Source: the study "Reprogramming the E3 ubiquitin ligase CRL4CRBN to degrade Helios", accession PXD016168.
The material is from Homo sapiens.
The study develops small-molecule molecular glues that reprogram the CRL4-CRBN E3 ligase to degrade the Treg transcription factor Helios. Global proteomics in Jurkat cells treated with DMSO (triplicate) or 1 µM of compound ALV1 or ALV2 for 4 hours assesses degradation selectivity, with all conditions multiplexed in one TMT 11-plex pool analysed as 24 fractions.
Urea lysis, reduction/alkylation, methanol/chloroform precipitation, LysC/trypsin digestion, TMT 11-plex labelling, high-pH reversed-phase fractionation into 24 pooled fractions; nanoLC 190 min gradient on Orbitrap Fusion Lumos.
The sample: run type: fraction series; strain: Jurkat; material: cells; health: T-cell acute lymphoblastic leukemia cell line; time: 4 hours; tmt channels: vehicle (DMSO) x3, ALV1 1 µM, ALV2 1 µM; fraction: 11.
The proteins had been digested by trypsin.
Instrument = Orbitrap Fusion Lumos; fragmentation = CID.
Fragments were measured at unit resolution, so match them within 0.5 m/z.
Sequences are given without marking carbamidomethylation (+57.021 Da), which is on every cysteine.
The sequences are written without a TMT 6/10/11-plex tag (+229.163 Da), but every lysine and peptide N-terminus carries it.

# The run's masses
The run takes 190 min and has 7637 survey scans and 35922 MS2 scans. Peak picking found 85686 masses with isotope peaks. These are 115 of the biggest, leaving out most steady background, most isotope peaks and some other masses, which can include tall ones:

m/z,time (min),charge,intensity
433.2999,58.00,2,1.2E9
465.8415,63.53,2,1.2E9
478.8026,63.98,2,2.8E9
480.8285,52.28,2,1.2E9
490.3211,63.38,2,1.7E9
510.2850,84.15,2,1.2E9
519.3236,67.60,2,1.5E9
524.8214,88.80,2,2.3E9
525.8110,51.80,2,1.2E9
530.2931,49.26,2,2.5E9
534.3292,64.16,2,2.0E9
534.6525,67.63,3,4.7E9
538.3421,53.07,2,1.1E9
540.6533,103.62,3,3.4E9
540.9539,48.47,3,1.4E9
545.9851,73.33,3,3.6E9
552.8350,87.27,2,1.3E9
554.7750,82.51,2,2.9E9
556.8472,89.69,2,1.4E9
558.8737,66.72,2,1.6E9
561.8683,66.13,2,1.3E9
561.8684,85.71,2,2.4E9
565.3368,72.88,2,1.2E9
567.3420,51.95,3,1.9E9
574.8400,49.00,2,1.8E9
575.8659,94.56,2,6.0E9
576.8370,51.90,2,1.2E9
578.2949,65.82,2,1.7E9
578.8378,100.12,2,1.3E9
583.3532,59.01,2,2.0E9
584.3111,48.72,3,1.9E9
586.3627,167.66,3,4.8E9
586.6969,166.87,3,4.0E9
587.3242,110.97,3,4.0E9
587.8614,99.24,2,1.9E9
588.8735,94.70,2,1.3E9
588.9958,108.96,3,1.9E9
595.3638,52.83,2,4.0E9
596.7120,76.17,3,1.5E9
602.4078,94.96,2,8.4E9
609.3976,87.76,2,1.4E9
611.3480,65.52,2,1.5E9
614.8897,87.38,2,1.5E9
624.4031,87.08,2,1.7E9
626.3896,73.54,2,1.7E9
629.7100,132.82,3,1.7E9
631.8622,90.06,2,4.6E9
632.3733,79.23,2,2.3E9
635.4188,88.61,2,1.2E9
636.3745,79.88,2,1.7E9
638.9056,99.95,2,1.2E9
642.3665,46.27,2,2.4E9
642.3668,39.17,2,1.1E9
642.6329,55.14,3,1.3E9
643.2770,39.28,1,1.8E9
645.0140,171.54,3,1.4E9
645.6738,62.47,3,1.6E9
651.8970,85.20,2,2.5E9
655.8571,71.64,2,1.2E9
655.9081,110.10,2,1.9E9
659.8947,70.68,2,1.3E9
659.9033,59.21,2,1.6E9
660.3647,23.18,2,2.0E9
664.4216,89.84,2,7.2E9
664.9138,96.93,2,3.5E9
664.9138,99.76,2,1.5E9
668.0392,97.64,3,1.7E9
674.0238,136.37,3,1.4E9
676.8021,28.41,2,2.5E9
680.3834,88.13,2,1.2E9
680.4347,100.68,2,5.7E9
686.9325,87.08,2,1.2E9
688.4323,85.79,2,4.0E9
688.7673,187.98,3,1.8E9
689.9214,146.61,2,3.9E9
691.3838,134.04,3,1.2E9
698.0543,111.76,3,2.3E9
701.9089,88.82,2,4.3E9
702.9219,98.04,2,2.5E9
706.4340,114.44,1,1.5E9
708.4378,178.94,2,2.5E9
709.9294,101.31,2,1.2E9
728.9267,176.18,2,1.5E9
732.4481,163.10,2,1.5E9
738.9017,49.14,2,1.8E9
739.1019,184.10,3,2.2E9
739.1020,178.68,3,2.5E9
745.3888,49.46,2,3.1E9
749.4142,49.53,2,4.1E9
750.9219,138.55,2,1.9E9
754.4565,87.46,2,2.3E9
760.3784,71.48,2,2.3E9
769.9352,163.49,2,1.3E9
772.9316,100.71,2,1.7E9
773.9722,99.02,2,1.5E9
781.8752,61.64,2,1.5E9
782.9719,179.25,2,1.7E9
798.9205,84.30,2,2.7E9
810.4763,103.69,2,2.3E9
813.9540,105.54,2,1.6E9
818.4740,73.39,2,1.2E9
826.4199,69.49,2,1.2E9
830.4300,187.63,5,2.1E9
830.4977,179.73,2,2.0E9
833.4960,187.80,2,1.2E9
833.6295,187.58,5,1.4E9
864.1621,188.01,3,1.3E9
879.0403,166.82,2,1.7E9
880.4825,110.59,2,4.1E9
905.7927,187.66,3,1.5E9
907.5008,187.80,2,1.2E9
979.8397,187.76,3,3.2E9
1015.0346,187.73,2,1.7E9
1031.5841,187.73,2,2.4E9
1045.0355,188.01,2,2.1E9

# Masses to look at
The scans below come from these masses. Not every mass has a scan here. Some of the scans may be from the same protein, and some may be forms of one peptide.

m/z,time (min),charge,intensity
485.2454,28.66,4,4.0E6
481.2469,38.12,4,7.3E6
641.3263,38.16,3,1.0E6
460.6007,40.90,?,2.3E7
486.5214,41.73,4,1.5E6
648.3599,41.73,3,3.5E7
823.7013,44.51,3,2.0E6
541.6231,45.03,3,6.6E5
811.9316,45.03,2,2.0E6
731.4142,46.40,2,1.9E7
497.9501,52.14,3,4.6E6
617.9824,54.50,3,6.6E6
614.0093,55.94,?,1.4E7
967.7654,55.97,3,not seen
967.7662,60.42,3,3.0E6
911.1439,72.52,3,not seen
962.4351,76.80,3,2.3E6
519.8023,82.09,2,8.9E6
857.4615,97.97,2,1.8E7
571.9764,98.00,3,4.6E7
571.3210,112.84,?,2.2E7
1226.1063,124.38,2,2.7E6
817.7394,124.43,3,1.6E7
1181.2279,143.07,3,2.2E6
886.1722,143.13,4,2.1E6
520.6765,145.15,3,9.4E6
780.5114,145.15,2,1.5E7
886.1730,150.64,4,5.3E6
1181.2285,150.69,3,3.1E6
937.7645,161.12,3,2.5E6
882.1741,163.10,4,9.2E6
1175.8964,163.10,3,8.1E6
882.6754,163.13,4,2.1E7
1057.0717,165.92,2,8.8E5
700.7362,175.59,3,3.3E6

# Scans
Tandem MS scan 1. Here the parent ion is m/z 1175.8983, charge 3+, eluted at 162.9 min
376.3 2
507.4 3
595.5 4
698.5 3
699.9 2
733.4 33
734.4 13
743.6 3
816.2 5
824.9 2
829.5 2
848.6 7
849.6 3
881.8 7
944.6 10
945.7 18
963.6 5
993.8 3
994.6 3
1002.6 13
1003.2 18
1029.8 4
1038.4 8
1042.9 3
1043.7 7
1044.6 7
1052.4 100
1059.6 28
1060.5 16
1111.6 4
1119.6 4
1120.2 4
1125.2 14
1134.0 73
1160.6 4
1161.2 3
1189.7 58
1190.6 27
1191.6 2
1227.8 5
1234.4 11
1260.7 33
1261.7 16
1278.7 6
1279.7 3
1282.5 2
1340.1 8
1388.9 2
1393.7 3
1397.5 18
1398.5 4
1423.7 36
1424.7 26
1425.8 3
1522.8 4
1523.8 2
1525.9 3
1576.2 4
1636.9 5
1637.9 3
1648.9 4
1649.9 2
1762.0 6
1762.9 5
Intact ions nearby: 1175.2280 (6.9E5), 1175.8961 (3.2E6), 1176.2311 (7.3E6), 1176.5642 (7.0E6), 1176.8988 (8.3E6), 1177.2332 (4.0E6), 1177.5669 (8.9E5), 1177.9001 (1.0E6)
Peptide call: AHFIMDDPAGNSYLQNVYAPEDDPEMK [almost certain, 99%]
Source protein: Zinc finger protein ZPR1 (ZPR1, O75312)
Assignments:
* 376.3 = y1
* 507.4 = y2
* 733.4 = y4
* 848.6 = y5
* 963.6 = y6
* 1189.7 = y8
* 595.5 = y8 2+
* 1260.7 = y9
* 1423.7 = y10
* 1522.8 = y11
* 1636.9 = y12
* 1234.4 = y20 2+
* 698.5 = b4
* 829.5 = b5
* 944.6 = b6
* 1059.6 = b7
* 1227.8 = b9
* 699.9 = b11 2+
* 743.6 = b12 2+
* 1648.9 = b13
* 824.9 = b13 2+
* 1762.0 = b14
* 945.7 = b15 2+
* 1002.6 = b16 2+
* 1052.4 = b17 2+
* 1134.0 = b18 2+
* 1397.5 = b23 2+
* 1340.1 = b22 2+ or y22-H2O 2+
* 734.4 = y4 13C
* 849.6 = y5 13C
* 1060.5 = b7 13C
* 1190.6 = y8 13C
* 1261.7 = y9 13C
* 1424.7 = y10 13C
* 1523.8 = y11 13C
* 1637.9 = y12 13C
* 1649.9 = b13 13C
* 1762.9 = b14 13C

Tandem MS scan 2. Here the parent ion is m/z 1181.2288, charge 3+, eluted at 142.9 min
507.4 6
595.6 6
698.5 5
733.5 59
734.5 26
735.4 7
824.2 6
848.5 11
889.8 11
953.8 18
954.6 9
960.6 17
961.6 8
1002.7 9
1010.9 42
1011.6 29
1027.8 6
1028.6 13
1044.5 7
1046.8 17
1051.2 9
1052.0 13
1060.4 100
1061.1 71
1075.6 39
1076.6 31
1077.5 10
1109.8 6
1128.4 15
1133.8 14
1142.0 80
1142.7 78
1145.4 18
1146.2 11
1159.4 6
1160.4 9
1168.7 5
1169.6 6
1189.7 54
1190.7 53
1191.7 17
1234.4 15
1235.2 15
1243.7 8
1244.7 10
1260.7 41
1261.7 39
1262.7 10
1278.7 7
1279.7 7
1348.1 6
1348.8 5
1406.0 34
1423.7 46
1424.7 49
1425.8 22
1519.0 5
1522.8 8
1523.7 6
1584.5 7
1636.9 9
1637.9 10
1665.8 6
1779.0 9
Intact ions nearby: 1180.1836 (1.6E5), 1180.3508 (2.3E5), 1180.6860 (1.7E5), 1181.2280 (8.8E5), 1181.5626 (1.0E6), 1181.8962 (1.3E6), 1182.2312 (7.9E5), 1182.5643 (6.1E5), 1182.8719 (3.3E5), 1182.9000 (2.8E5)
Relative to scan 1, the neutral mass is about 15.99 Da heavier. Recurring here: scan 1's y5, y8, y8 2+, y9, y10, y11, y12 and y20 2+. Moved by the same mass, divided by the ion's charge: that scan's b6 to 960.6, b7 to 1075.6, b9 to 1243.7, b15 2+ to 953.8, b16 2+ to 1010.9.
Peptide call: AHFIM(ox)DDPAGNSYLQNVYAPEDDPEMK [almost certain, 99%]
Source protein: Zinc finger protein ZPR1 (ZPR1, O75312)
Assignments:
* 507.4 = y2
* 733.5 = y4
* 848.5 = y5
* 1189.7 = y8
* 595.6 = y8 2+
* 1260.7 = y9
* 1423.7 = y10
* 1522.8 = y11
* 1636.9 = y12
* 1234.4 = y20 2+
* 698.5 = b4
* 960.6 = b6
* 1075.6 = b7
* 1243.7 = b9
* 889.8 = b14 2+
* 953.8 = b15 2+
* 1010.9 = b16 2+
* 1060.4 = b17 2+
* 1142.0 = b18 2+
* 824.2 = b13-H2O 2+
* 1051.2 = b17-H2O 2+
* 734.5 = y4 13C
* 961.6 = b6 13C
* 1076.6 = b7 13C
* 1261.7 = y9 13C
* 1424.7 = y10 13C
* 1523.7 = y11 13C
* 1637.9 = y12 13C

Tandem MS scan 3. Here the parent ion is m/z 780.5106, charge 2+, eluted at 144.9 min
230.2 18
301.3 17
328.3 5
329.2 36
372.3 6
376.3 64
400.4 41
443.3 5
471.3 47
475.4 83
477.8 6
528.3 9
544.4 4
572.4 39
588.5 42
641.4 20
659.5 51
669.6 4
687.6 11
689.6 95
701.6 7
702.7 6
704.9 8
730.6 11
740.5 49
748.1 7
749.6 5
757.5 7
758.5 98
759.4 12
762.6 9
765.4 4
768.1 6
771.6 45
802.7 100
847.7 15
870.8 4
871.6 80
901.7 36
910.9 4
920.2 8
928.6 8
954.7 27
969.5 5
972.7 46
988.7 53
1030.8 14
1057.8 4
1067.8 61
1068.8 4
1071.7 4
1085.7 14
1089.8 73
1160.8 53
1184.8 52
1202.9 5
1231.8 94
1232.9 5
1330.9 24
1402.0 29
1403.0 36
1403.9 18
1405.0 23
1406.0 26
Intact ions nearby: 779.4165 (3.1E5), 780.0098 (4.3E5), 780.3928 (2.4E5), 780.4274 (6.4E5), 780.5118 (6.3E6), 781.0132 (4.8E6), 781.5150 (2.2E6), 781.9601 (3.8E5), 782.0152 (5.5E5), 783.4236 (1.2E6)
Peptide call: VAATSVITIVK [almost certain, 99%]
Source protein: Transcription factor MafG (MAFG, O15525)
Assignments:
* 376.3 = y1
* 475.4 = y2
* 588.5 = y3
* 689.6 = y4
* 802.7 = y5
* 901.7 = y6
* 988.7 = y7
* 1089.8 = y8
* 1160.8 = y9
* 1231.8 = y10
* 329.2 = b1
* 400.4 = b2
* 471.3 = b3
* 572.4 = b4
* 659.5 = b5
* 758.5 = b6
* 871.6 = b7
* 972.7 = b8
* 1085.7 = b9
* 1184.8 = b10
* 1071.7 = y8-H2O
* 641.4 = b5-H2O
* 740.5 = b6-H2O
* 954.7 = b8-H2O
* 301.3 = a1
* 372.3 = a2
* 443.3 = a3
* 544.4 = a4
* 730.6 = a6
* 1057.8 = a9
* 771.6 = prec-H2O 2+
* 759.4 = b6 13C
* 1232.9 = y10 13C

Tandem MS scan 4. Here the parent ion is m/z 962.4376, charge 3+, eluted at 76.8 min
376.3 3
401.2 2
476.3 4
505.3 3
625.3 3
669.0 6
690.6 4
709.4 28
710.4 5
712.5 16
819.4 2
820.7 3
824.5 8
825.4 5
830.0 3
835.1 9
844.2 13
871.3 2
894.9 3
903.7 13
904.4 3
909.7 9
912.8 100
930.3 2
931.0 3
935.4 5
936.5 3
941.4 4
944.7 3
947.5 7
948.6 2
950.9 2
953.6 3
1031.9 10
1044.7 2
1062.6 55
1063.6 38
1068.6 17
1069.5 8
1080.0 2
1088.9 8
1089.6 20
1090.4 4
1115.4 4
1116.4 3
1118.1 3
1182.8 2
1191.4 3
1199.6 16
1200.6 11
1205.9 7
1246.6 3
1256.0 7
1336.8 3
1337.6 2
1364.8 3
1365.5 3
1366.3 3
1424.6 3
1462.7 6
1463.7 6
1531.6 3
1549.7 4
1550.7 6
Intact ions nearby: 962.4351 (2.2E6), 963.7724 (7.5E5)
Peptide call: MDTIQEDPSTDSHMDEDGFEK [almost certain, 99%]
Source protein: Disintegrin and metalloproteinase domain-containing protein 17 (ADAM17, P78536)
Assignments:
* 376.3 = y1
* 505.3 = y2
* 709.4 = y4
* 824.5 = y5
* 953.6 = y6
* 1068.6 = y7
* 1199.6 = y8
* 1336.8 = y9
* 712.5 = y10 2+
* 912.8 = y14 2+
* 476.3 = b2
* 947.5 = b6
* 1062.6 = b7
* 1246.6 = b9
* 1462.7 = b11
* 1549.7 = b12
* 844.2 = b13 2+
* 909.7 = b14 2+
* 1031.9 = b16 2+
* 935.4 = y6-H2O
* 903.7 = y14-H2O 2+
* 835.1 = b13-H2O 2+
* 1080.0 = b17-H2O 2+
* 710.4 = y4 13C
* 825.4 = y5 13C
* 948.6 = b6 13C
* 1063.6 = b7 13C
* 1069.5 = y7 13C
* 1200.6 = y8 13C
* 1337.6 = y9 13C
* 1463.7 = b11 13C

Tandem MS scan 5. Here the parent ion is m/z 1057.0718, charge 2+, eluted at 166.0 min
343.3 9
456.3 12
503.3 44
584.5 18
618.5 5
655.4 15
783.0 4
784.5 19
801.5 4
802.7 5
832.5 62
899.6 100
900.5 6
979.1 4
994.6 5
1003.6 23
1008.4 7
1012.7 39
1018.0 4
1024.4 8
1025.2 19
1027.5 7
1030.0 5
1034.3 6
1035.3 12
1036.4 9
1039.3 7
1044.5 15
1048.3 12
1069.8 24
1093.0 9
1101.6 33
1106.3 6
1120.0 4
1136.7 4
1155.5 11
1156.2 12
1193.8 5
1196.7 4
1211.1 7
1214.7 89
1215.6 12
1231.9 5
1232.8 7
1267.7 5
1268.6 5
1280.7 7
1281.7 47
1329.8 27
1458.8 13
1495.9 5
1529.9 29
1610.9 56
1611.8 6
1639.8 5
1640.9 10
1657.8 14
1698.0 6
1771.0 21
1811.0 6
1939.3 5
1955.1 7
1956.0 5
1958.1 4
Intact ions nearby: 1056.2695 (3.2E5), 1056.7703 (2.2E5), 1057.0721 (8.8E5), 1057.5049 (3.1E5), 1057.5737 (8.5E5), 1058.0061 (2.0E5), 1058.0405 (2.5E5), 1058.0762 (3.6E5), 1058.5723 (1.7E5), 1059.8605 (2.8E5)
Peptide call: LLQAEDLGPDTLDSLQR [almost certain, 99%]
Source protein: AP-5 complex subunit zeta-1 (AP5Z1, O43299)
Assignments:
* 503.3 = y4
* 618.5 = y5
* 832.5 = y7
* 1044.5 = y9
* 1101.6 = y10
* 1214.7 = y11
* 1329.8 = y12
* 1458.8 = y13
* 1529.9 = y14
* 1657.8 = y15
* 1771.0 = y16
* 343.3 = b1
* 456.3 = b2
* 584.5 = b3
* 655.4 = b4
* 784.5 = b5
* 899.6 = b6
* 1012.7 = b7
* 1069.8 = b8
* 1281.7 = b10
* 1495.9 = b12
* 1610.9 = b13
* 1698.0 = b14
* 1811.0 = b15
* 1939.3 = b16
* 1196.7 = y11-H2O
* 1639.8 = y15-H2O
* 1640.9 = y15-NH3
* 994.6 = b7-H2O
* 1048.3 = prec-H2O 2+
* 900.5 = b6 13C
* 1215.6 = y11 13C
* 1611.8 = b13 13C

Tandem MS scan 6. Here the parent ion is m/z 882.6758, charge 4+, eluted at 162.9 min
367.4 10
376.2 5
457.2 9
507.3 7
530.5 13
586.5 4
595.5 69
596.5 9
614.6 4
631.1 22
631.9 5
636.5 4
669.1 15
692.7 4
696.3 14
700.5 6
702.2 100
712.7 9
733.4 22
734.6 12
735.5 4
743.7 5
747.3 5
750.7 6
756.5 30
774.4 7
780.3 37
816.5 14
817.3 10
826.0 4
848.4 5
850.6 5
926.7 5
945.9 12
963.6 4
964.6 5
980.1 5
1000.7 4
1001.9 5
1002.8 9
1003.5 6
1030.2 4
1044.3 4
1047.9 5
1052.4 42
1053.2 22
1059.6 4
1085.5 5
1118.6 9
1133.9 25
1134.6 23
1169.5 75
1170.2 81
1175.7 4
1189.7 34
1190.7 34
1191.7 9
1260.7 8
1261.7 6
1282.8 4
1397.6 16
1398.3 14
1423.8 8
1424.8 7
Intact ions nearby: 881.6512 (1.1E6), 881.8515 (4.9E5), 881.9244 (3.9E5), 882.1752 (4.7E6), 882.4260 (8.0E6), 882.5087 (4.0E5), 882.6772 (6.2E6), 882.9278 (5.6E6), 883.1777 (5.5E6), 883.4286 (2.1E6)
Peptide call: AHFIMDDPAGN(deam)SYLQNVYAPEDDPEMK isolated at M+1 [more likely than not, 75%]; or AHFIMDDPAGNSYLQNVYAPEDDPEMK isolated at M+2 [less likely, 10%]
Deamidation and a 13C precursor both add about 1 Da.
Source protein: Zinc finger protein ZPR1 (ZPR1, O75312), if the peptide is right
Assignments (first sequence):
* 376.2 = y1
* 507.3 = y2
* 636.5 = y3
* 733.4 = y4
* 367.4 = y4 2+
* 848.4 = y5
* 963.6 = y6
* 1189.7 = y8
* 595.5 = y8 2+
* 1260.7 = y9
* 631.1 = y9 2+
* 1423.8 = y10
* 712.7 = y10 2+
* 1059.6 = b7
* 530.5 = b7 2+
* 700.5 = b11 2+
* 945.9 = b15 2+
* 1002.8 = b16 2+
* 1052.4 = b17 2+
* 1133.9 = b18 2+
* 1169.5 = b19 2+
* 1282.8 = b21 2+
* 1397.6 = b23 2+
* 816.5 = b13-H2O 2+
* 734.6 = y4 13C
* 1261.7 = y9 13C
* 1424.8 = y10 13C

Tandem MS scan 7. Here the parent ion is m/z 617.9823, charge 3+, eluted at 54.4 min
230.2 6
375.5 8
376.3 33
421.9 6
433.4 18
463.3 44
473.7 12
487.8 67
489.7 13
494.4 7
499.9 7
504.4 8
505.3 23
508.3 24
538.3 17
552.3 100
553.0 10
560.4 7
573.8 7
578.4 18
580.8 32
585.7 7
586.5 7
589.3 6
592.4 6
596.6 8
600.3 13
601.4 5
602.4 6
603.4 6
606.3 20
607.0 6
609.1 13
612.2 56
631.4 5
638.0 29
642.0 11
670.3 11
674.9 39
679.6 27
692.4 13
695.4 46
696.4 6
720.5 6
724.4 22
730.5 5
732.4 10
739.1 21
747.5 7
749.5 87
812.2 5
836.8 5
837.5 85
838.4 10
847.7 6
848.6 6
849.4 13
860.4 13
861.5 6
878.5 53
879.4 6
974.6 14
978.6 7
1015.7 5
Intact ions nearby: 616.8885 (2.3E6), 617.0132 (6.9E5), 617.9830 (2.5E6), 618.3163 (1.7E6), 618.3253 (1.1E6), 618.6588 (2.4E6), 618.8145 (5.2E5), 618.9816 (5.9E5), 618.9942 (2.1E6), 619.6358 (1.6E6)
Peptide call: DMTFLHEGNDSK [almost certain, 99%]
Source protein: Rap guanine nucleotide exchange factor 6 (RAPGEF6, Q8TEU7)
Assignments:
* 376.3 = y1
* 463.3 = y2
* 578.4 = y3
* 692.4 = y4
* 749.5 = y5
* 878.5 = y6
* 1015.7 = y7
* 508.3 = y7 2+
* 724.4 = b4
* 837.5 = b5
* 974.6 = b6
* 487.8 = b6 2+
* 552.3 = b7 2+
* 580.8 = b8 2+
* 638.0 = b9 2+
* 695.4 = b10 2+
* 739.1 = b11 2+
* 560.4 = y3-H2O
* 732.4 = y5-NH3
* 612.2 = prec-H2O 3+
* 838.4 = b5 13C
* 879.4 = y6 13C

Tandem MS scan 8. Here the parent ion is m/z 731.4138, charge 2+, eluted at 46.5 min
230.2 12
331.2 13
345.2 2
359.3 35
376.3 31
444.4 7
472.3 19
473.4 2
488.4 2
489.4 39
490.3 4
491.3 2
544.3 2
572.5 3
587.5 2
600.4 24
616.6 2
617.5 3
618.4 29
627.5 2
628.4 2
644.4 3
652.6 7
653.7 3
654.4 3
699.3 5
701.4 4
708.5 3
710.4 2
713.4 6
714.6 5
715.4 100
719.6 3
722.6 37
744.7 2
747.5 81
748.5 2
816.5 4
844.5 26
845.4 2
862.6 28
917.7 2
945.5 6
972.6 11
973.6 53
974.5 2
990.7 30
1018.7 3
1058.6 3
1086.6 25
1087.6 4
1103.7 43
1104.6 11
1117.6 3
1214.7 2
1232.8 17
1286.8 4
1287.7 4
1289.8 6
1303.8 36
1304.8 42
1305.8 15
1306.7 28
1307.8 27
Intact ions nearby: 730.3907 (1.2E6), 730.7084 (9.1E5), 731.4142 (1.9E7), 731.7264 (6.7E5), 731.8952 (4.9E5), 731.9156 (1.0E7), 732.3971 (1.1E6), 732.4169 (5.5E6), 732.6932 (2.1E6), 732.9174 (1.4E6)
Peptide call: EIQDEELK [almost certain, 99%]
Source protein: AP-5 complex subunit zeta-1 (AP5Z1, O43299)
Assignments:
* 376.3 = y1
* 489.4 = y2
* 618.4 = y3
* 747.5 = y4
* 862.6 = y5
* 990.7 = y6
* 1103.7 = y7
* 359.3 = b1
* 472.3 = b2
* 600.4 = b3
* 715.4 = b4
* 844.5 = b5
* 973.6 = b6
* 1086.6 = b7
* 972.6 = y6-H2O
* 331.2 = a1
* 444.4 = a2
* 572.5 = a3
* 816.5 = a5
* 945.5 = a6
* 1058.6 = a7
* 722.6 = prec-H2O 2+
* 473.4 = b2 13C
* 490.3 = y2 13C
* 748.5 = y4 13C
* 845.4 = b5 13C
* 974.5 = b6 13C
* 1087.6 = b7 13C
* 1104.6 = y7 13C

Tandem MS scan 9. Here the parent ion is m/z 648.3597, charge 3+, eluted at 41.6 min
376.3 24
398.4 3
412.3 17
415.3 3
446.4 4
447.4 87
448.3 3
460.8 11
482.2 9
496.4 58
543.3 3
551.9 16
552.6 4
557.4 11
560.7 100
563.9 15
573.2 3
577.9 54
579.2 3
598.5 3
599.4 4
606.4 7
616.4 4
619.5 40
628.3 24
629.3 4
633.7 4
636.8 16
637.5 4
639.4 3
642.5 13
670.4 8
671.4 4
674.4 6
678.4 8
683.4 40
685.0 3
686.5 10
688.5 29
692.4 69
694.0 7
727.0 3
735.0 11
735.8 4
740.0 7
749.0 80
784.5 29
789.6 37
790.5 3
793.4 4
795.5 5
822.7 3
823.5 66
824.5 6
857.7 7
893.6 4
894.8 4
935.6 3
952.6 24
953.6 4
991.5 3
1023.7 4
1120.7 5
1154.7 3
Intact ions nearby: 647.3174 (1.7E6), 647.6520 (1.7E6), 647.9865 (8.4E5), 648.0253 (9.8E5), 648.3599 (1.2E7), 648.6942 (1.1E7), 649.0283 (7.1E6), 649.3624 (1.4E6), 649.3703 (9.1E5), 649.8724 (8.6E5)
Peptide call: PTEEHPAYTQIAK [almost certain, 99%]
Source protein: Secretory carrier-associated membrane protein 1 (SCAMP1, O15126)
Assignments:
* 376.3 = y1
* 447.4 = y2
* 688.5 = y4
* 789.6 = y5
* 952.6 = y6
* 1023.7 = y7
* 1120.7 = y8
* 560.7 = y8 2+
* 694.0 = y10 2+
* 557.4 = b3
* 686.5 = b4
* 823.5 = b5
* 412.3 = b5 2+
* 460.8 = b6 2+
* 991.5 = b7
* 496.4 = b7 2+
* 1154.7 = b8
* 577.9 = b8 2+
* 628.3 = b9 2+
* 692.4 = b10 2+
* 749.0 = b11 2+
* 784.5 = b12 2+
* 935.6 = y6-NH3
* 551.9 = y8-H2O 2+
* 619.5 = b9-H2O 2+
* 683.4 = b10-H2O 2+
* 795.5 = a5
* 642.5 = prec-H2O 3+
* 448.3 = y2 13C
* 790.5 = y5 13C
* 824.5 = b5 13C
* 953.6 = y6 13C

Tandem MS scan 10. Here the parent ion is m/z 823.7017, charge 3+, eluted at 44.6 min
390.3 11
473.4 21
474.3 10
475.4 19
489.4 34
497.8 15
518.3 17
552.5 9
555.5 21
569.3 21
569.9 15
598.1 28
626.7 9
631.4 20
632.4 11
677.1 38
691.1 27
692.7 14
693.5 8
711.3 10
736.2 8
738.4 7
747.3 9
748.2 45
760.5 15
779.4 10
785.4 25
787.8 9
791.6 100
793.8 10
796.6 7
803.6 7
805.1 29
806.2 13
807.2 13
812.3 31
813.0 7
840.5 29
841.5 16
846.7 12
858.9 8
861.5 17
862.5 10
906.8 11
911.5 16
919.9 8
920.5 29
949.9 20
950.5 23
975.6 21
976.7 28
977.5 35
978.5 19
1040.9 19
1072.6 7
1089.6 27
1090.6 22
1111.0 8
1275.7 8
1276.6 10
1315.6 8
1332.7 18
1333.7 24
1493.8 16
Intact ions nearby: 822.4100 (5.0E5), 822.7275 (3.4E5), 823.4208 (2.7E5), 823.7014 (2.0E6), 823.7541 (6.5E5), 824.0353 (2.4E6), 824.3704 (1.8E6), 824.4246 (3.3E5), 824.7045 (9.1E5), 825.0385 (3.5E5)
Peptide call: SFSCEHCGWNNTEIQSAGR [almost certain, 99%]
Source protein: Zinc finger protein ZPR1 (ZPR1, O75312)
Assignments:
* 390.3 = y4
* 518.3 = y5
* 631.4 = y6
* 760.5 = y7
* 861.5 = y8
* 975.6 = y9
* 1089.6 = y10
* 1275.7 = y11
* 1332.7 = y12
* 711.3 = b4
* 840.5 = b5
* 977.5 = b6
* 489.4 = b6 2+
* 569.3 = b7 2+
* 598.1 = b8 2+
* 691.1 = b9 2+
* 748.2 = b10 2+
* 805.1 = b11 2+
* 919.9 = b13 2+
* 976.7 = b14 2+
* 1072.6 = y10-NH3
* 1315.6 = y12-NH3
* 632.4 = y6 13C
* 841.5 = b5 13C
* 862.5 = y8 13C
* 978.5 = b6 13C
* 1090.6 = y10 13C

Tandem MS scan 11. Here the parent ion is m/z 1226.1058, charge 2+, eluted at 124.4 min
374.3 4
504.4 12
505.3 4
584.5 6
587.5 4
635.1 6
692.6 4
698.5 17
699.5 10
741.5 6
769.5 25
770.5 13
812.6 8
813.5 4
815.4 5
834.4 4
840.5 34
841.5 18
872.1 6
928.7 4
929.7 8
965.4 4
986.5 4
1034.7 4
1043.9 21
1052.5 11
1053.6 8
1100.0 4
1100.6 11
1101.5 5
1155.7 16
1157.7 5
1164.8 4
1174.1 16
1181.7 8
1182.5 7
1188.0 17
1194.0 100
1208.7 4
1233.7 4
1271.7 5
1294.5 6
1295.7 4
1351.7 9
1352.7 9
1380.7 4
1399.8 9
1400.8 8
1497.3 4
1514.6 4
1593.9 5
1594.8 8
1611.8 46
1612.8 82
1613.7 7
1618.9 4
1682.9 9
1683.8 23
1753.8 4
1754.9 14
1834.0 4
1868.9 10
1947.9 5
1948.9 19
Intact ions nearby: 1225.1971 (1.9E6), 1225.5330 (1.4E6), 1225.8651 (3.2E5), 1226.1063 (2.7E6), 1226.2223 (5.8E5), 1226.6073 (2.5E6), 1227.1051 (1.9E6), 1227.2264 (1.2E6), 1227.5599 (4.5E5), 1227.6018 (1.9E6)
Peptide call: GSPLNAAPYGIESMSQDTEVR [almost certain, 99%]
Source protein: Tyrosine-protein phosphatase non-receptor type 1 (PTPN1, P18031)
Assignments:
* 504.4 = y4
* 834.4 = y7
* 965.4 = y8
* 1052.5 = y9
* 1294.5 = y11
* 1351.7 = y12
* 1611.8 = y14
* 1682.9 = y15
* 1753.8 = y16
* 374.3 = b2
* 584.5 = b4
* 698.5 = b5
* 769.5 = b6
* 840.5 = b7
* 1100.6 = b9
* 1157.7 = b10
* 1399.8 = b12
* 1947.9 = b17
* 1593.9 = y14-H2O
* 1594.8 = y14-NH3
* 741.5 = a6
* 812.6 = a7
* 505.3 = y4 13C
* 699.5 = b5 13C
* 770.5 = b6 13C
* 841.5 = b7 13C
* 1053.6 = y9 13C
* 1101.5 = b9 13C
* 1295.7 = y11 13C
* 1352.7 = y12 13C
* 1400.8 = b12 13C

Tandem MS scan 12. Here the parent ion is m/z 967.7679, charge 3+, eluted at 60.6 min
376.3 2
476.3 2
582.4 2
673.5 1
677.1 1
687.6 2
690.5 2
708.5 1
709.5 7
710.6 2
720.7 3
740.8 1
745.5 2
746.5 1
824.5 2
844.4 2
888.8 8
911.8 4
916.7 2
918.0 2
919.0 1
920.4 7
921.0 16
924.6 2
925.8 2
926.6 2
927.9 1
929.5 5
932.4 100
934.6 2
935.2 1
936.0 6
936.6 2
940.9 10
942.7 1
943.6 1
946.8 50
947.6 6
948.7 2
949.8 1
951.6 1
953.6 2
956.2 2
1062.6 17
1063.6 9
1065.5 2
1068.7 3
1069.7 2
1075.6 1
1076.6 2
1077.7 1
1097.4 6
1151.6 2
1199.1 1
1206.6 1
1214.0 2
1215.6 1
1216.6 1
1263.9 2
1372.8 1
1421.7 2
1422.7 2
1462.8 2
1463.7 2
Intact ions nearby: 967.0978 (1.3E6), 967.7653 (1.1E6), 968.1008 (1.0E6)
Compared with scan 4, the neutral mass is about 15.99 Da heavier. Recurring here: that scan's b6, b7, b11, y1, y4, y6 and y7. Moved by the same mass, divided by the ion's charge: scan 4's y10 2+ to 720.7, y14 2+ to 920.4.
Peptide call: MDTIQEDPSTDSHM(ox)DEDGFEK [almost certain, 99%]
Source protein: Disintegrin and metalloproteinase domain-containing protein 17 (ADAM17, P78536)
Assignments:
* 376.3 = y1
* 709.5 = y4
* 953.6 = y6
* 1068.7 = y7
* 720.7 = y10 2+
* 920.4 = y14 2+
* 947.6 = b6
* 1062.6 = b7
* 1462.8 = b11
* 1421.7 = y10-H2O
* 929.5 = b6-H2O
* 710.6 = y4 13C
* 948.7 = b6 13C
* 1063.6 = b7 13C
* 1069.7 = y7 13C
* 1422.7 = y10-H2O 13C
* 1463.7 = b11 13C

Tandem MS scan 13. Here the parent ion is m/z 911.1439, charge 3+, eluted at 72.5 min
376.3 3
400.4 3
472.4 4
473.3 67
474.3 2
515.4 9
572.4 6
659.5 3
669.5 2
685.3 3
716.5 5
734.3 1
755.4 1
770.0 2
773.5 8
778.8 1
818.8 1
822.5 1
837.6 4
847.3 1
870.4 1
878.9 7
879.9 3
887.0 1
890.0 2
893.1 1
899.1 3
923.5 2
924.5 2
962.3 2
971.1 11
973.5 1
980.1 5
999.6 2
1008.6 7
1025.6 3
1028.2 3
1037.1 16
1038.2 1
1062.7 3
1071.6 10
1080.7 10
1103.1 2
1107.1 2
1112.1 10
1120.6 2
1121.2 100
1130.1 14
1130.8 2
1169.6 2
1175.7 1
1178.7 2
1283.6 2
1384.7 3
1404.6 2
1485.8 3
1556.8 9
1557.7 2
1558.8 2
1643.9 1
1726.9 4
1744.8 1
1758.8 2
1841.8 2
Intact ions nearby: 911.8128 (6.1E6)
Peptide call: VADPGPASTGSNTTASDSLGGSVPK [almost certain, 99%]
Source protein: Ras-responsive element-binding protein 1 (RREB1, Q92766)
Assignments:
* 376.3 = y1
* 473.3 = y2
* 572.4 = y3
* 659.5 = y4
* 716.5 = y5
* 773.5 = y6
* 1175.7 = y10
* 400.4 = b2
* 515.4 = b3
* 837.6 = b7
* 924.5 = b8
* 1025.6 = b9
* 1283.6 = b12
* 1384.7 = b13
* 1485.8 = b14
* 1556.8 = b15
* 1643.9 = b16
* 1758.8 = b17
* 980.1 = b19 2+
* 1037.1 = b21 2+
* 1080.7 = b22 2+
* 1130.1 = b23 2+
* 770.0 = b15-H2O 2+
* 971.1 = b19-H2O 2+
* 999.6 = b20-H2O 2+
* 1028.2 = b21-H2O 2+
* 1121.2 = b23-H2O 2+
* 1071.6 = y9-NH3 or b22-H2O 2+
* 474.3 = y2 13C
* 1557.7 = b15 13C

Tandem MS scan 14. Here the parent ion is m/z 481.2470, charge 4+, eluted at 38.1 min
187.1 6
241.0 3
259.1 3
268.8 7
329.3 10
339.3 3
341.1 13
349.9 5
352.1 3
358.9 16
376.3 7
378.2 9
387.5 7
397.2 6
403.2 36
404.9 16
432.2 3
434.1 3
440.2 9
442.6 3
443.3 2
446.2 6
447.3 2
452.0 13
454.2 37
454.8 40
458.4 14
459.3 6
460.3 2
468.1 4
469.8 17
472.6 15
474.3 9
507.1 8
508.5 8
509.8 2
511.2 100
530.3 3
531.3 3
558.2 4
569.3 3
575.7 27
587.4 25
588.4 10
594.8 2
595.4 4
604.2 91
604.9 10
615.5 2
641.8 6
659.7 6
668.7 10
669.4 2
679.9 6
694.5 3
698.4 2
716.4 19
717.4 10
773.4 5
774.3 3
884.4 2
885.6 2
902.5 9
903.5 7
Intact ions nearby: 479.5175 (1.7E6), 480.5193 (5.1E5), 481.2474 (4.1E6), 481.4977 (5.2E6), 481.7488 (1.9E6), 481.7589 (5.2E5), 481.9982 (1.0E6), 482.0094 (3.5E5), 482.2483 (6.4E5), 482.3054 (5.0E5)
Peptide call: VEEEGEIVMVHEHR [almost certain, 99%]
Source protein: Rap guanine nucleotide exchange factor 6 (RAPGEF6, Q8TEU7)
Assignments:
* 339.3 = y5 2+
* 404.9 = y6 2+
* 454.2 = y7 2+
* 511.2 = y8 2+
* 341.1 = y8 3+
* 575.7 = y9 2+
* 604.2 = y10 2+
* 403.2 = y10 3+
* 668.7 = y11 2+
* 329.3 = b1
* 458.4 = b2
* 587.4 = b3
* 716.4 = b4
* 358.9 = b4 2+
* 773.4 = b5
* 902.5 = b6
* 452.0 = b6 2+
* 569.3 = b3-H2O
* 698.4 = b4-H2O
* 884.4 = b6-H2O
* 440.2 = b2-H2O or y11-H2O 3+
* 459.3 = b2 13C
* 588.4 = b3 13C
* 717.4 = b4 13C
* 774.3 = b5 13C

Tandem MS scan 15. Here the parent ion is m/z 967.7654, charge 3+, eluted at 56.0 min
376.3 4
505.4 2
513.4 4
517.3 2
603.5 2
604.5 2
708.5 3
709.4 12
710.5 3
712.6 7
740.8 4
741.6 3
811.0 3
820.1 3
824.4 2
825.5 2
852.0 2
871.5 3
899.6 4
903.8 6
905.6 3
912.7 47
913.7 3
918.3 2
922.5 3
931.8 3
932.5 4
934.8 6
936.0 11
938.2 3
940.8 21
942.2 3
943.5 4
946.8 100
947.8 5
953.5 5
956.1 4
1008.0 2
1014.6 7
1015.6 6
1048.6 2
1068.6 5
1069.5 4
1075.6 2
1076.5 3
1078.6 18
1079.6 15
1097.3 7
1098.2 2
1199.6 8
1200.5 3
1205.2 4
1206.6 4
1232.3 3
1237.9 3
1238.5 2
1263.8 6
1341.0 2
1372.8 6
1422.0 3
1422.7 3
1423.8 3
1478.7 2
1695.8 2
Same precursor as scan 12, but 5 min earlier. A modification may sit on another residue here, which would move the fragments between the two sites. Shared peaks include scan 12's y1, y4, y6 and y7.
Peptide call: M(ox)DTIQEDPSTDSHMDEDGFEK [almost certain, 99%]
Source protein: Disintegrin and metalloproteinase domain-containing protein 17 (ADAM17, P78536)
Assignments:
* 376.3 = y1
* 505.4 = y2
* 709.4 = y4
* 824.4 = y5
* 953.5 = y6
* 1068.6 = y7
* 1199.6 = y8
* 1423.8 = y10
* 712.6 = y10 2+
* 912.7 = y14 2+
* 1078.6 = b7
* 1478.7 = b11
* 852.0 = b13 2+
* 710.5 = y4 13C
* 1069.5 = y7 13C
* 1079.6 = b7 13C
* 1200.5 = y8 13C

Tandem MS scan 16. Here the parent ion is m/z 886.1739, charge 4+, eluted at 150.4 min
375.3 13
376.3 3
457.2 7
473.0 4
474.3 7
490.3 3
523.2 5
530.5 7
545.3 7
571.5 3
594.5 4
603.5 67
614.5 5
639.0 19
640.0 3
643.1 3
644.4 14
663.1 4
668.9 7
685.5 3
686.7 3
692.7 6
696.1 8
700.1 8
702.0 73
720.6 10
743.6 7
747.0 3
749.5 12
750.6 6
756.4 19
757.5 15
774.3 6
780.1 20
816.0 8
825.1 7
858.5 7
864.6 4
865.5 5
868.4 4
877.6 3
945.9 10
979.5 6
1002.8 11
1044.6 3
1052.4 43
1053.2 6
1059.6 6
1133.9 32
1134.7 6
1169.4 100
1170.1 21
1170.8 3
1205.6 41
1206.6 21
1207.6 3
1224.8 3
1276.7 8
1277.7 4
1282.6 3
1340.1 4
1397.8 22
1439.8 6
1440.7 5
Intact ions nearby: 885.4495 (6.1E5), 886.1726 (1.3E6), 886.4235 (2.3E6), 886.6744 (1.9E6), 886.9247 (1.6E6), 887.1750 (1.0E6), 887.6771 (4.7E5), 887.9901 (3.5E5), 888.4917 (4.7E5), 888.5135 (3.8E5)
Against scan 1, this peptide measures about 15.99 Da heavier. Shared peaks include scan 1's b7, b11 2+, b12 2+, b13 2+, b15 2+, b16 2+, b17 2+ and b18 2+. Shifted by that mass: that scan's y2 to 523.2, y4 to 749.5, y5 to 864.6, y6 to 979.5, y8 to 1205.6.
Peptide call: AHFIMDDPAGNSYLQNVYAPEDDPEM(ox)K [almost certain, 99%]
Source protein: Zinc finger protein ZPR1 (ZPR1, O75312)
Assignments:
* 523.2 = y2
* 749.5 = y4
* 375.3 = y4 2+
* 864.6 = y5
* 979.5 = y6
* 1205.6 = y8
* 603.5 = y8 2+
* 1276.7 = y9
* 639.0 = y9 2+
* 1439.8 = y10
* 720.6 = y10 2+
* 1059.6 = b7
* 530.5 = b7 2+
* 614.5 = b9 2+
* 700.1 = b11 2+
* 743.6 = b12 2+
* 825.1 = b13 2+
* 945.9 = b15 2+
* 1002.8 = b16 2+
* 1052.4 = b17 2+
* 1133.9 = b18 2+
* 1169.4 = b19 2+
* 816.0 = b13-H2O 2+
* 750.6 = y4 13C
* 1206.6 = y8 13C
* 1277.7 = y9 13C
* 1440.7 = y10 13C

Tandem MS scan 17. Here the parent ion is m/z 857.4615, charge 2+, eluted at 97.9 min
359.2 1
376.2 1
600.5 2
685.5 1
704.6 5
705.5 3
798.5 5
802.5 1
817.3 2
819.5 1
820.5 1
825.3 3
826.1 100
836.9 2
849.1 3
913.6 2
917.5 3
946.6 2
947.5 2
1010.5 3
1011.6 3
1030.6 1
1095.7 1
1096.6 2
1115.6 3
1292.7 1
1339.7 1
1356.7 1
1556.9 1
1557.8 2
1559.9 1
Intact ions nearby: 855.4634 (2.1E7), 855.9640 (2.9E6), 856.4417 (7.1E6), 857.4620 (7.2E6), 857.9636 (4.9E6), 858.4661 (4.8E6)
Peptide call: EM(ox)IFEDTNLK [highly likely, 90%]
Source protein: Tyrosine-protein phosphatase non-receptor type 1 (PTPN1, P18031)
Assignments:
* 376.2 = y1
* 704.6 = y4
* 1010.5 = b6

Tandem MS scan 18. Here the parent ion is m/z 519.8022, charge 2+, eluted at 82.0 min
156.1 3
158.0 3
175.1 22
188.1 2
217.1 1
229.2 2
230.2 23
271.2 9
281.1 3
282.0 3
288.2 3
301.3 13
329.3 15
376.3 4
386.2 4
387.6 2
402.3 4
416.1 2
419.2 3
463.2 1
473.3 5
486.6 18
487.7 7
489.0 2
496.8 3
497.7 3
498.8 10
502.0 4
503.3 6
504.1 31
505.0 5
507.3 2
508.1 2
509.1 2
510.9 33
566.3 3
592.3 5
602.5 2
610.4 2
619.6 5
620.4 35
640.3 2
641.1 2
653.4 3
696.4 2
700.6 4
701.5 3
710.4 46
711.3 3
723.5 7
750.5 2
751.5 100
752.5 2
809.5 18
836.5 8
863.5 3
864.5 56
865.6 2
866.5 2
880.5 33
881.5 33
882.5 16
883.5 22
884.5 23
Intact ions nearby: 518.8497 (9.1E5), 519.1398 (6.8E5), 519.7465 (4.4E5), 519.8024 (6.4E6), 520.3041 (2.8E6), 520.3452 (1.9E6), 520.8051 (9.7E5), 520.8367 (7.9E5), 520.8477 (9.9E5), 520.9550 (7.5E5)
Peptide call: VGSFMIR [almost certain, 99%]
Source protein: Src-like-adapter (SLA, Q13239)
Assignments:
* 175.1 = y1
* 288.2 = y2
* 419.2 = y3
* 566.3 = y4
* 653.4 = y5
* 710.4 = y6
* 329.3 = b1
* 386.2 = b2
* 473.3 = b3
* 620.4 = b4
* 751.5 = b5
* 864.5 = b6
* 271.2 = y2-NH3
* 402.3 = y3-NH3
* 602.5 = b4-H2O
* 301.3 = a1
* 723.5 = a5
* 836.5 = a6
* 510.9 = prec-H2O 2+
* 711.3 = y6 13C
* 752.5 = b5 13C
* 865.6 = b6 13C

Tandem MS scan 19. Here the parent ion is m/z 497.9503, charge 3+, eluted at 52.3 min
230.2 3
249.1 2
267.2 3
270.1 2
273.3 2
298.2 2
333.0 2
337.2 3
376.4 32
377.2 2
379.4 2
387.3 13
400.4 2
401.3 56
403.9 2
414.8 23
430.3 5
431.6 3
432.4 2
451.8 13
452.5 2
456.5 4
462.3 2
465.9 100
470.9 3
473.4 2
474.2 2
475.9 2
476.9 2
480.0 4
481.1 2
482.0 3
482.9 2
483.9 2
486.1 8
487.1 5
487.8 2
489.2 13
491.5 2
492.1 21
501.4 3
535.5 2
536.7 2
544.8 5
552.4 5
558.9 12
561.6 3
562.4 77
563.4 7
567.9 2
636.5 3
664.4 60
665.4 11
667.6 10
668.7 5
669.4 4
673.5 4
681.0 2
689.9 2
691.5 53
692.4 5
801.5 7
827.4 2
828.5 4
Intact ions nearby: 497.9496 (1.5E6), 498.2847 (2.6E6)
Peptide call: SLAYHEWK [almost certain, 99%]
Source protein: Butyrophilin subfamily 3 member A3 (BTN3A3, O00478)
Assignments:
* 376.4 = y1
* 562.4 = y2
* 691.5 = y3
* 828.5 = y4
* 414.8 = y4 2+
* 430.3 = b2
* 501.4 = b3
* 664.4 = b4
* 801.5 = b5
* 401.3 = b5 2+
* 465.9 = b6 2+
* 558.9 = b7 2+
* 673.5 = y3-H2O
* 492.1 = prec-H2O 3+
* 377.2 = y1 13C
* 563.4 = y2 13C
* 665.4 = b4 13C
* 692.4 = y3 13C

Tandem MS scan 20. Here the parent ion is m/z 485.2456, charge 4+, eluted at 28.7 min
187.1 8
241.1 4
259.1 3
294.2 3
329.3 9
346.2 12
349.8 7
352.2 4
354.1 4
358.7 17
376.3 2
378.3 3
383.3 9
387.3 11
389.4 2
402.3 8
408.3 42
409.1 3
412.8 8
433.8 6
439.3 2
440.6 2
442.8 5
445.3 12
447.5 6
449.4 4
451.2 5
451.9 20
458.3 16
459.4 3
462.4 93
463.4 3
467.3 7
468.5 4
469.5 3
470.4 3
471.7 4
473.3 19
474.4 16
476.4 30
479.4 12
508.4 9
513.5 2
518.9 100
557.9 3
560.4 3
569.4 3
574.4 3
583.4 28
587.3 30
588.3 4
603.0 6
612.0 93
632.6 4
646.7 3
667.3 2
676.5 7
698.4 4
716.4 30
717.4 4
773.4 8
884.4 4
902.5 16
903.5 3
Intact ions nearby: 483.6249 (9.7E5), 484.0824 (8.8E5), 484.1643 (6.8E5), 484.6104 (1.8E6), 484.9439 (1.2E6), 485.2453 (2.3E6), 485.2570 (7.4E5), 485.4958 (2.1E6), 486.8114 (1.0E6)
Compared with scan 14, the neutral mass is about 15.99 Da heavier. Recurring here: scan 14's b1, b2, b3, b4, b4 2+, b5 and b6. Moved by the same mass, divided by the ion's charge: that scan's y7 2+ to 462.4, y8 2+ to 518.9, y8 3+ to 346.2, y9 2+ to 583.4, y10 2+ to 612.0.
Peptide call: VEEEGEIVM(ox)VHEHR [almost certain, 99%]
Source protein: Rap guanine nucleotide exchange factor 6 (RAPGEF6, Q8TEU7)
Assignments:
* 462.4 = y7 2+
* 518.9 = y8 2+
* 346.2 = y8 3+
* 583.4 = y9 2+
* 612.0 = y10 2+
* 408.3 = y10 3+
* 676.5 = y11 2+
* 329.3 = b1
* 458.3 = b2
* 587.3 = b3
* 716.4 = b4
* 358.7 = b4 2+
* 773.4 = b5
* 387.3 = b5 2+
* 902.5 = b6
* 508.4 = b7 2+
* 569.4 = b3-H2O
* 698.4 = b4-H2O
* 884.4 = b6-H2O
* 459.4 = b2 13C
* 588.3 = b3 13C
* 717.4 = b4 13C
* 903.5 = b6 13C

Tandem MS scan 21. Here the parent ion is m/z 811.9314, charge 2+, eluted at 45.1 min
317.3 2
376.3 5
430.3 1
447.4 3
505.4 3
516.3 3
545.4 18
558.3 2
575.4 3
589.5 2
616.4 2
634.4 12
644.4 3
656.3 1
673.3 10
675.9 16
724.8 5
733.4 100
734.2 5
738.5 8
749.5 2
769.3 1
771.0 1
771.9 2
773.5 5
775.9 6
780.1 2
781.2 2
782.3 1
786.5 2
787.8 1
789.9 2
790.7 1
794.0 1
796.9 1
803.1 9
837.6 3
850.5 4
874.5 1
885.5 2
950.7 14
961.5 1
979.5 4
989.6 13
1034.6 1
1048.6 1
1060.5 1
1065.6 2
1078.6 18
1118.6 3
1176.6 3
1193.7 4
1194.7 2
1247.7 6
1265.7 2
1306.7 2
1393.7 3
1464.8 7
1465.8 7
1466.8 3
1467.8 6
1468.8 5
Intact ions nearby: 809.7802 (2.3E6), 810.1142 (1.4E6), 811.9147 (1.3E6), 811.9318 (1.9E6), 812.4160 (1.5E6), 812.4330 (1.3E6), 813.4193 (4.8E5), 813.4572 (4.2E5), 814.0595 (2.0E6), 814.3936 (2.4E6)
Peptide call: SLDVETDEEK [almost certain, 99%]
Source protein: Rap guanine nucleotide exchange factor 6 (RAPGEF6, Q8TEU7)
Assignments:
* 376.3 = y1
* 505.4 = y2
* 634.4 = y3
* 749.5 = y4
* 850.5 = y5
* 979.5 = y6
* 1078.6 = y7
* 1193.7 = y8
* 1306.7 = y9
* 317.3 = b1
* 545.4 = b3
* 644.4 = b4
* 773.5 = b5
* 874.5 = b6
* 989.6 = b7
* 1118.6 = b8
* 1247.7 = b9
* 1176.6 = y8-NH3
* 803.1 = prec-H2O 2+
* 1194.7 = y8 13C

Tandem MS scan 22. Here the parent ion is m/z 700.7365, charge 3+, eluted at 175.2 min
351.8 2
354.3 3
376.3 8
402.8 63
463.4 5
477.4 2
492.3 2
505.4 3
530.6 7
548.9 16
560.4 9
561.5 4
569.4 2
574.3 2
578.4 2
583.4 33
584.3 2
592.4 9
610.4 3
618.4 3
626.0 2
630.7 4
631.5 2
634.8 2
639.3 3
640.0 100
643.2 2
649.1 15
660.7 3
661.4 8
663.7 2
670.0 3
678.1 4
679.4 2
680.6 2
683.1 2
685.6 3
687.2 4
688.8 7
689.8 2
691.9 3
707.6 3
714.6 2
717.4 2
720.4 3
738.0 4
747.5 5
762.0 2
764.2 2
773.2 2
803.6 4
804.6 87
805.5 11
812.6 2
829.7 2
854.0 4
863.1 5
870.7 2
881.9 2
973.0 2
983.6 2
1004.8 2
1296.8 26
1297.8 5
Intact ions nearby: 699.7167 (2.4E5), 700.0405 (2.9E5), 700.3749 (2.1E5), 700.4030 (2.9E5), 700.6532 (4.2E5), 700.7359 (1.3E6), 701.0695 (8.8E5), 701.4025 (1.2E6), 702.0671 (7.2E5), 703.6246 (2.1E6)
Peptide call: MAASAPPQISLPPFSK [almost certain, 99%]
Source protein: Ras-responsive element-binding protein 1 (RREB1, Q92766)
Assignments:
* 376.3 = y1
* 463.4 = y2
* 610.4 = y3
* 707.6 = y4
* 354.3 = y4 2+
* 804.6 = y5
* 402.8 = y5 2+
* 720.4 = y11 2+
* 870.7 = y15 2+
* 661.4 = b5
* 983.6 = b8
* 492.3 = b8 2+
* 548.9 = b9 2+
* 1296.8 = b11
* 649.1 = b11 2+
* 863.1 = b15 2+
* 583.4 = b10-H2O 2+
* 640.0 = b11-H2O 2+
* 854.0 = b15-H2O 2+
* 592.4 = b10 2+ or y3-H2O
* 805.5 = y5 13C
* 1297.8 = b11 13C

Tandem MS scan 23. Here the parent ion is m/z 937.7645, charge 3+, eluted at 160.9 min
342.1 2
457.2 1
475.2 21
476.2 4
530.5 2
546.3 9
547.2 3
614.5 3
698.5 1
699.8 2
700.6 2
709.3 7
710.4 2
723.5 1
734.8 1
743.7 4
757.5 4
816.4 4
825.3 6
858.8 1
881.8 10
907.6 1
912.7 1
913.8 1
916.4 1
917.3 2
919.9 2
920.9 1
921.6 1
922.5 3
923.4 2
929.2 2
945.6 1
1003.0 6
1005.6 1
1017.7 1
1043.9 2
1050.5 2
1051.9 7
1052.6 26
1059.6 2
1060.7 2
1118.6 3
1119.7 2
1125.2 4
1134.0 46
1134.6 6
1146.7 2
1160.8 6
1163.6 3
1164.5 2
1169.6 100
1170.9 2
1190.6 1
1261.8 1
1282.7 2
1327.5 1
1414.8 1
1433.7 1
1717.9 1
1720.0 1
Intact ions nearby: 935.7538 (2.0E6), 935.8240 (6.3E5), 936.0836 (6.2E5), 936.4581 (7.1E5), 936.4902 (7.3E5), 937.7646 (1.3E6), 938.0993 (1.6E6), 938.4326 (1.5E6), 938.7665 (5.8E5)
Compared with scan 1, this peptide measures about 714.40 Da lighter. The peaks in common include scan 1's b7, b11 2+, b12 2+, b13 2+ and b18 2+. Moved by the same mass: scan 1's y8 to 475.2 (y4 here), y9 to 546.3 (y5 here), y10 to 709.3 (y6 here), y12 to 922.5 (y8 here).
Peptide call: AHFIMDDPAGNSYLQNVYAPEDD [almost certain, 99%]
Source protein: Zinc finger protein ZPR1 (ZPR1, O75312)
Assignments:
* 475.2 = y4
* 546.3 = y5
* 709.3 = y6
* 922.5 = y8
* 1050.5 = y9
* 1163.6 = y10
* 1059.6 = b7
* 614.5 = b9 2+
* 699.8 = b11 2+
* 743.7 = b12 2+
* 825.3 = b13 2+
* 881.8 = b14 2+
* 1134.0 = b18 2+
* 476.2 = y4 13C
* 547.2 = y5 13C
* 710.4 = y6 13C
* 923.4 = y8 13C
* 1164.5 = y10 13C

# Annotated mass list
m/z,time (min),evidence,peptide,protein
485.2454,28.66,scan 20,VEEEGEIVM(ox)VHEHR,RAPGEF6
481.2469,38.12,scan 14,VEEEGEIVMVHEHR,RAPGEF6
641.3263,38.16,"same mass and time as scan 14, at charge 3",VEEEGEIVMVHEHR,RAPGEF6
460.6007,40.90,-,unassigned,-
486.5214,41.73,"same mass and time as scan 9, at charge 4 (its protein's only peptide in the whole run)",PTEEHPAYTQIAK,SCAMP1 (rests on one peptide)
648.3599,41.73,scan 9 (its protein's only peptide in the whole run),PTEEHPAYTQIAK,SCAMP1 (rests on one peptide)
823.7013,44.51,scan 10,SFSCEHCGWNNTEIQSAGR,ZPR1
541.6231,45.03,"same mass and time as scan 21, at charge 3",SLDVETDEEK,RAPGEF6
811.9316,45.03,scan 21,SLDVETDEEK,RAPGEF6
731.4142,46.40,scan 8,EIQDEELK,AP5Z1
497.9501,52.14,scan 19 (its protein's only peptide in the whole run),SLAYHEWK,BTN3A3 (rests on one peptide)
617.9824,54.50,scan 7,DMTFLHEGNDSK,RAPGEF6
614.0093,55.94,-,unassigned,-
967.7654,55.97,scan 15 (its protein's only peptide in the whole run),M(ox)DTIQEDPSTDSHMDEDGFEK,ADAM17 (rests on one peptide)
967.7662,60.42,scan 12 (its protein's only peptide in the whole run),MDTIQEDPSTDSHM(ox)DEDGFEK,ADAM17 (rests on one peptide)
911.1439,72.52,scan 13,VADPGPASTGSNTTASDSLGGSVPK,RREB1
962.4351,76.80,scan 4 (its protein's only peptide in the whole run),MDTIQEDPSTDSHMDEDGFEK,ADAM17 (rests on one peptide)
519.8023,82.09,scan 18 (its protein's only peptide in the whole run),VGSFMIR,SLA (rests on one peptide)
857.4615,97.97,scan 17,EM(ox)IFEDTNLK,PTPN1
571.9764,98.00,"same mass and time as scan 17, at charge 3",EM(ox)IFEDTNLK,PTPN1
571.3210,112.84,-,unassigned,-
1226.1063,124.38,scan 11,GSPLNAAPYGIESMSQDTEVR,PTPN1
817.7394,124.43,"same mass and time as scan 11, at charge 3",GSPLNAAPYGIESMSQDTEVR,PTPN1
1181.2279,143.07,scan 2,AHFIM(ox)DDPAGNSYLQNVYAPEDDPEMK,ZPR1
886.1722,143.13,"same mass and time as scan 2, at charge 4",AHFIM(ox)DDPAGNSYLQNVYAPEDDPEMK,ZPR1
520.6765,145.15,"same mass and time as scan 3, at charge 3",VAATSVITIVK,MAFG
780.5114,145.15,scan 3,VAATSVITIVK,MAFG
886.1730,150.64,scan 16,AHFIMDDPAGNSYLQNVYAPEDDPEM(ox)K,ZPR1
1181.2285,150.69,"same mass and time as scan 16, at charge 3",AHFIMDDPAGNSYLQNVYAPEDDPEM(ox)K,ZPR1
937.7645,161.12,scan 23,AHFIMDDPAGNSYLQNVYAPEDD,ZPR1
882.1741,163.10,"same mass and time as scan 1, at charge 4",AHFIMDDPAGNSYLQNVYAPEDDPEMK,ZPR1
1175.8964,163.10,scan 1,AHFIMDDPAGNSYLQNVYAPEDDPEMK,ZPR1
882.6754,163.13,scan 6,AHFIMDDPAGN(deam)SYLQNVYAPEDDPEMK isolated at M+1 (uncertain),"ZPR1, if the peptide is right"
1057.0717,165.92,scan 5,LLQAEDLGPDTLDSLQR,AP5Z1
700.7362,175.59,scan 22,MAASAPPQISLPPFSK,RREB1

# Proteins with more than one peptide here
- Scans 1, 2, 10, 16 and 23: 3 peptides of Zinc finger protein ZPR1 (ZPR1, O75312). These scans cover residues 77-95 and 401-427 of its 459 residues. Scan 6 may belong here too.
- Scans 5 and 8: 2 peptides of AP-5 complex subunit zeta-1 (AP5Z1, O43299). These scans cover residues 15-22 and 31-47 of its 807 residues.
- Scans 7, 14, 20 and 21: 3 peptides of Rap guanine nucleotide exchange factor 6 (RAPGEF6, Q8TEU7). These scans cover residues 390-403, 1019-1030 and 1117-1126 of its 1601 residues.
- Scans 11 and 17: 2 peptides of Tyrosine-protein phosphatase non-receptor type 1 (PTPN1, P18031). These scans cover residues 132-141 and 351-371 of its 435 residues.
- Scans 13 and 22: 2 peptides of Ras-responsive element-binding protein 1 (RREB1, Q92766). These scans cover residues 476-491 and 1086-1110 of its 1687 residues.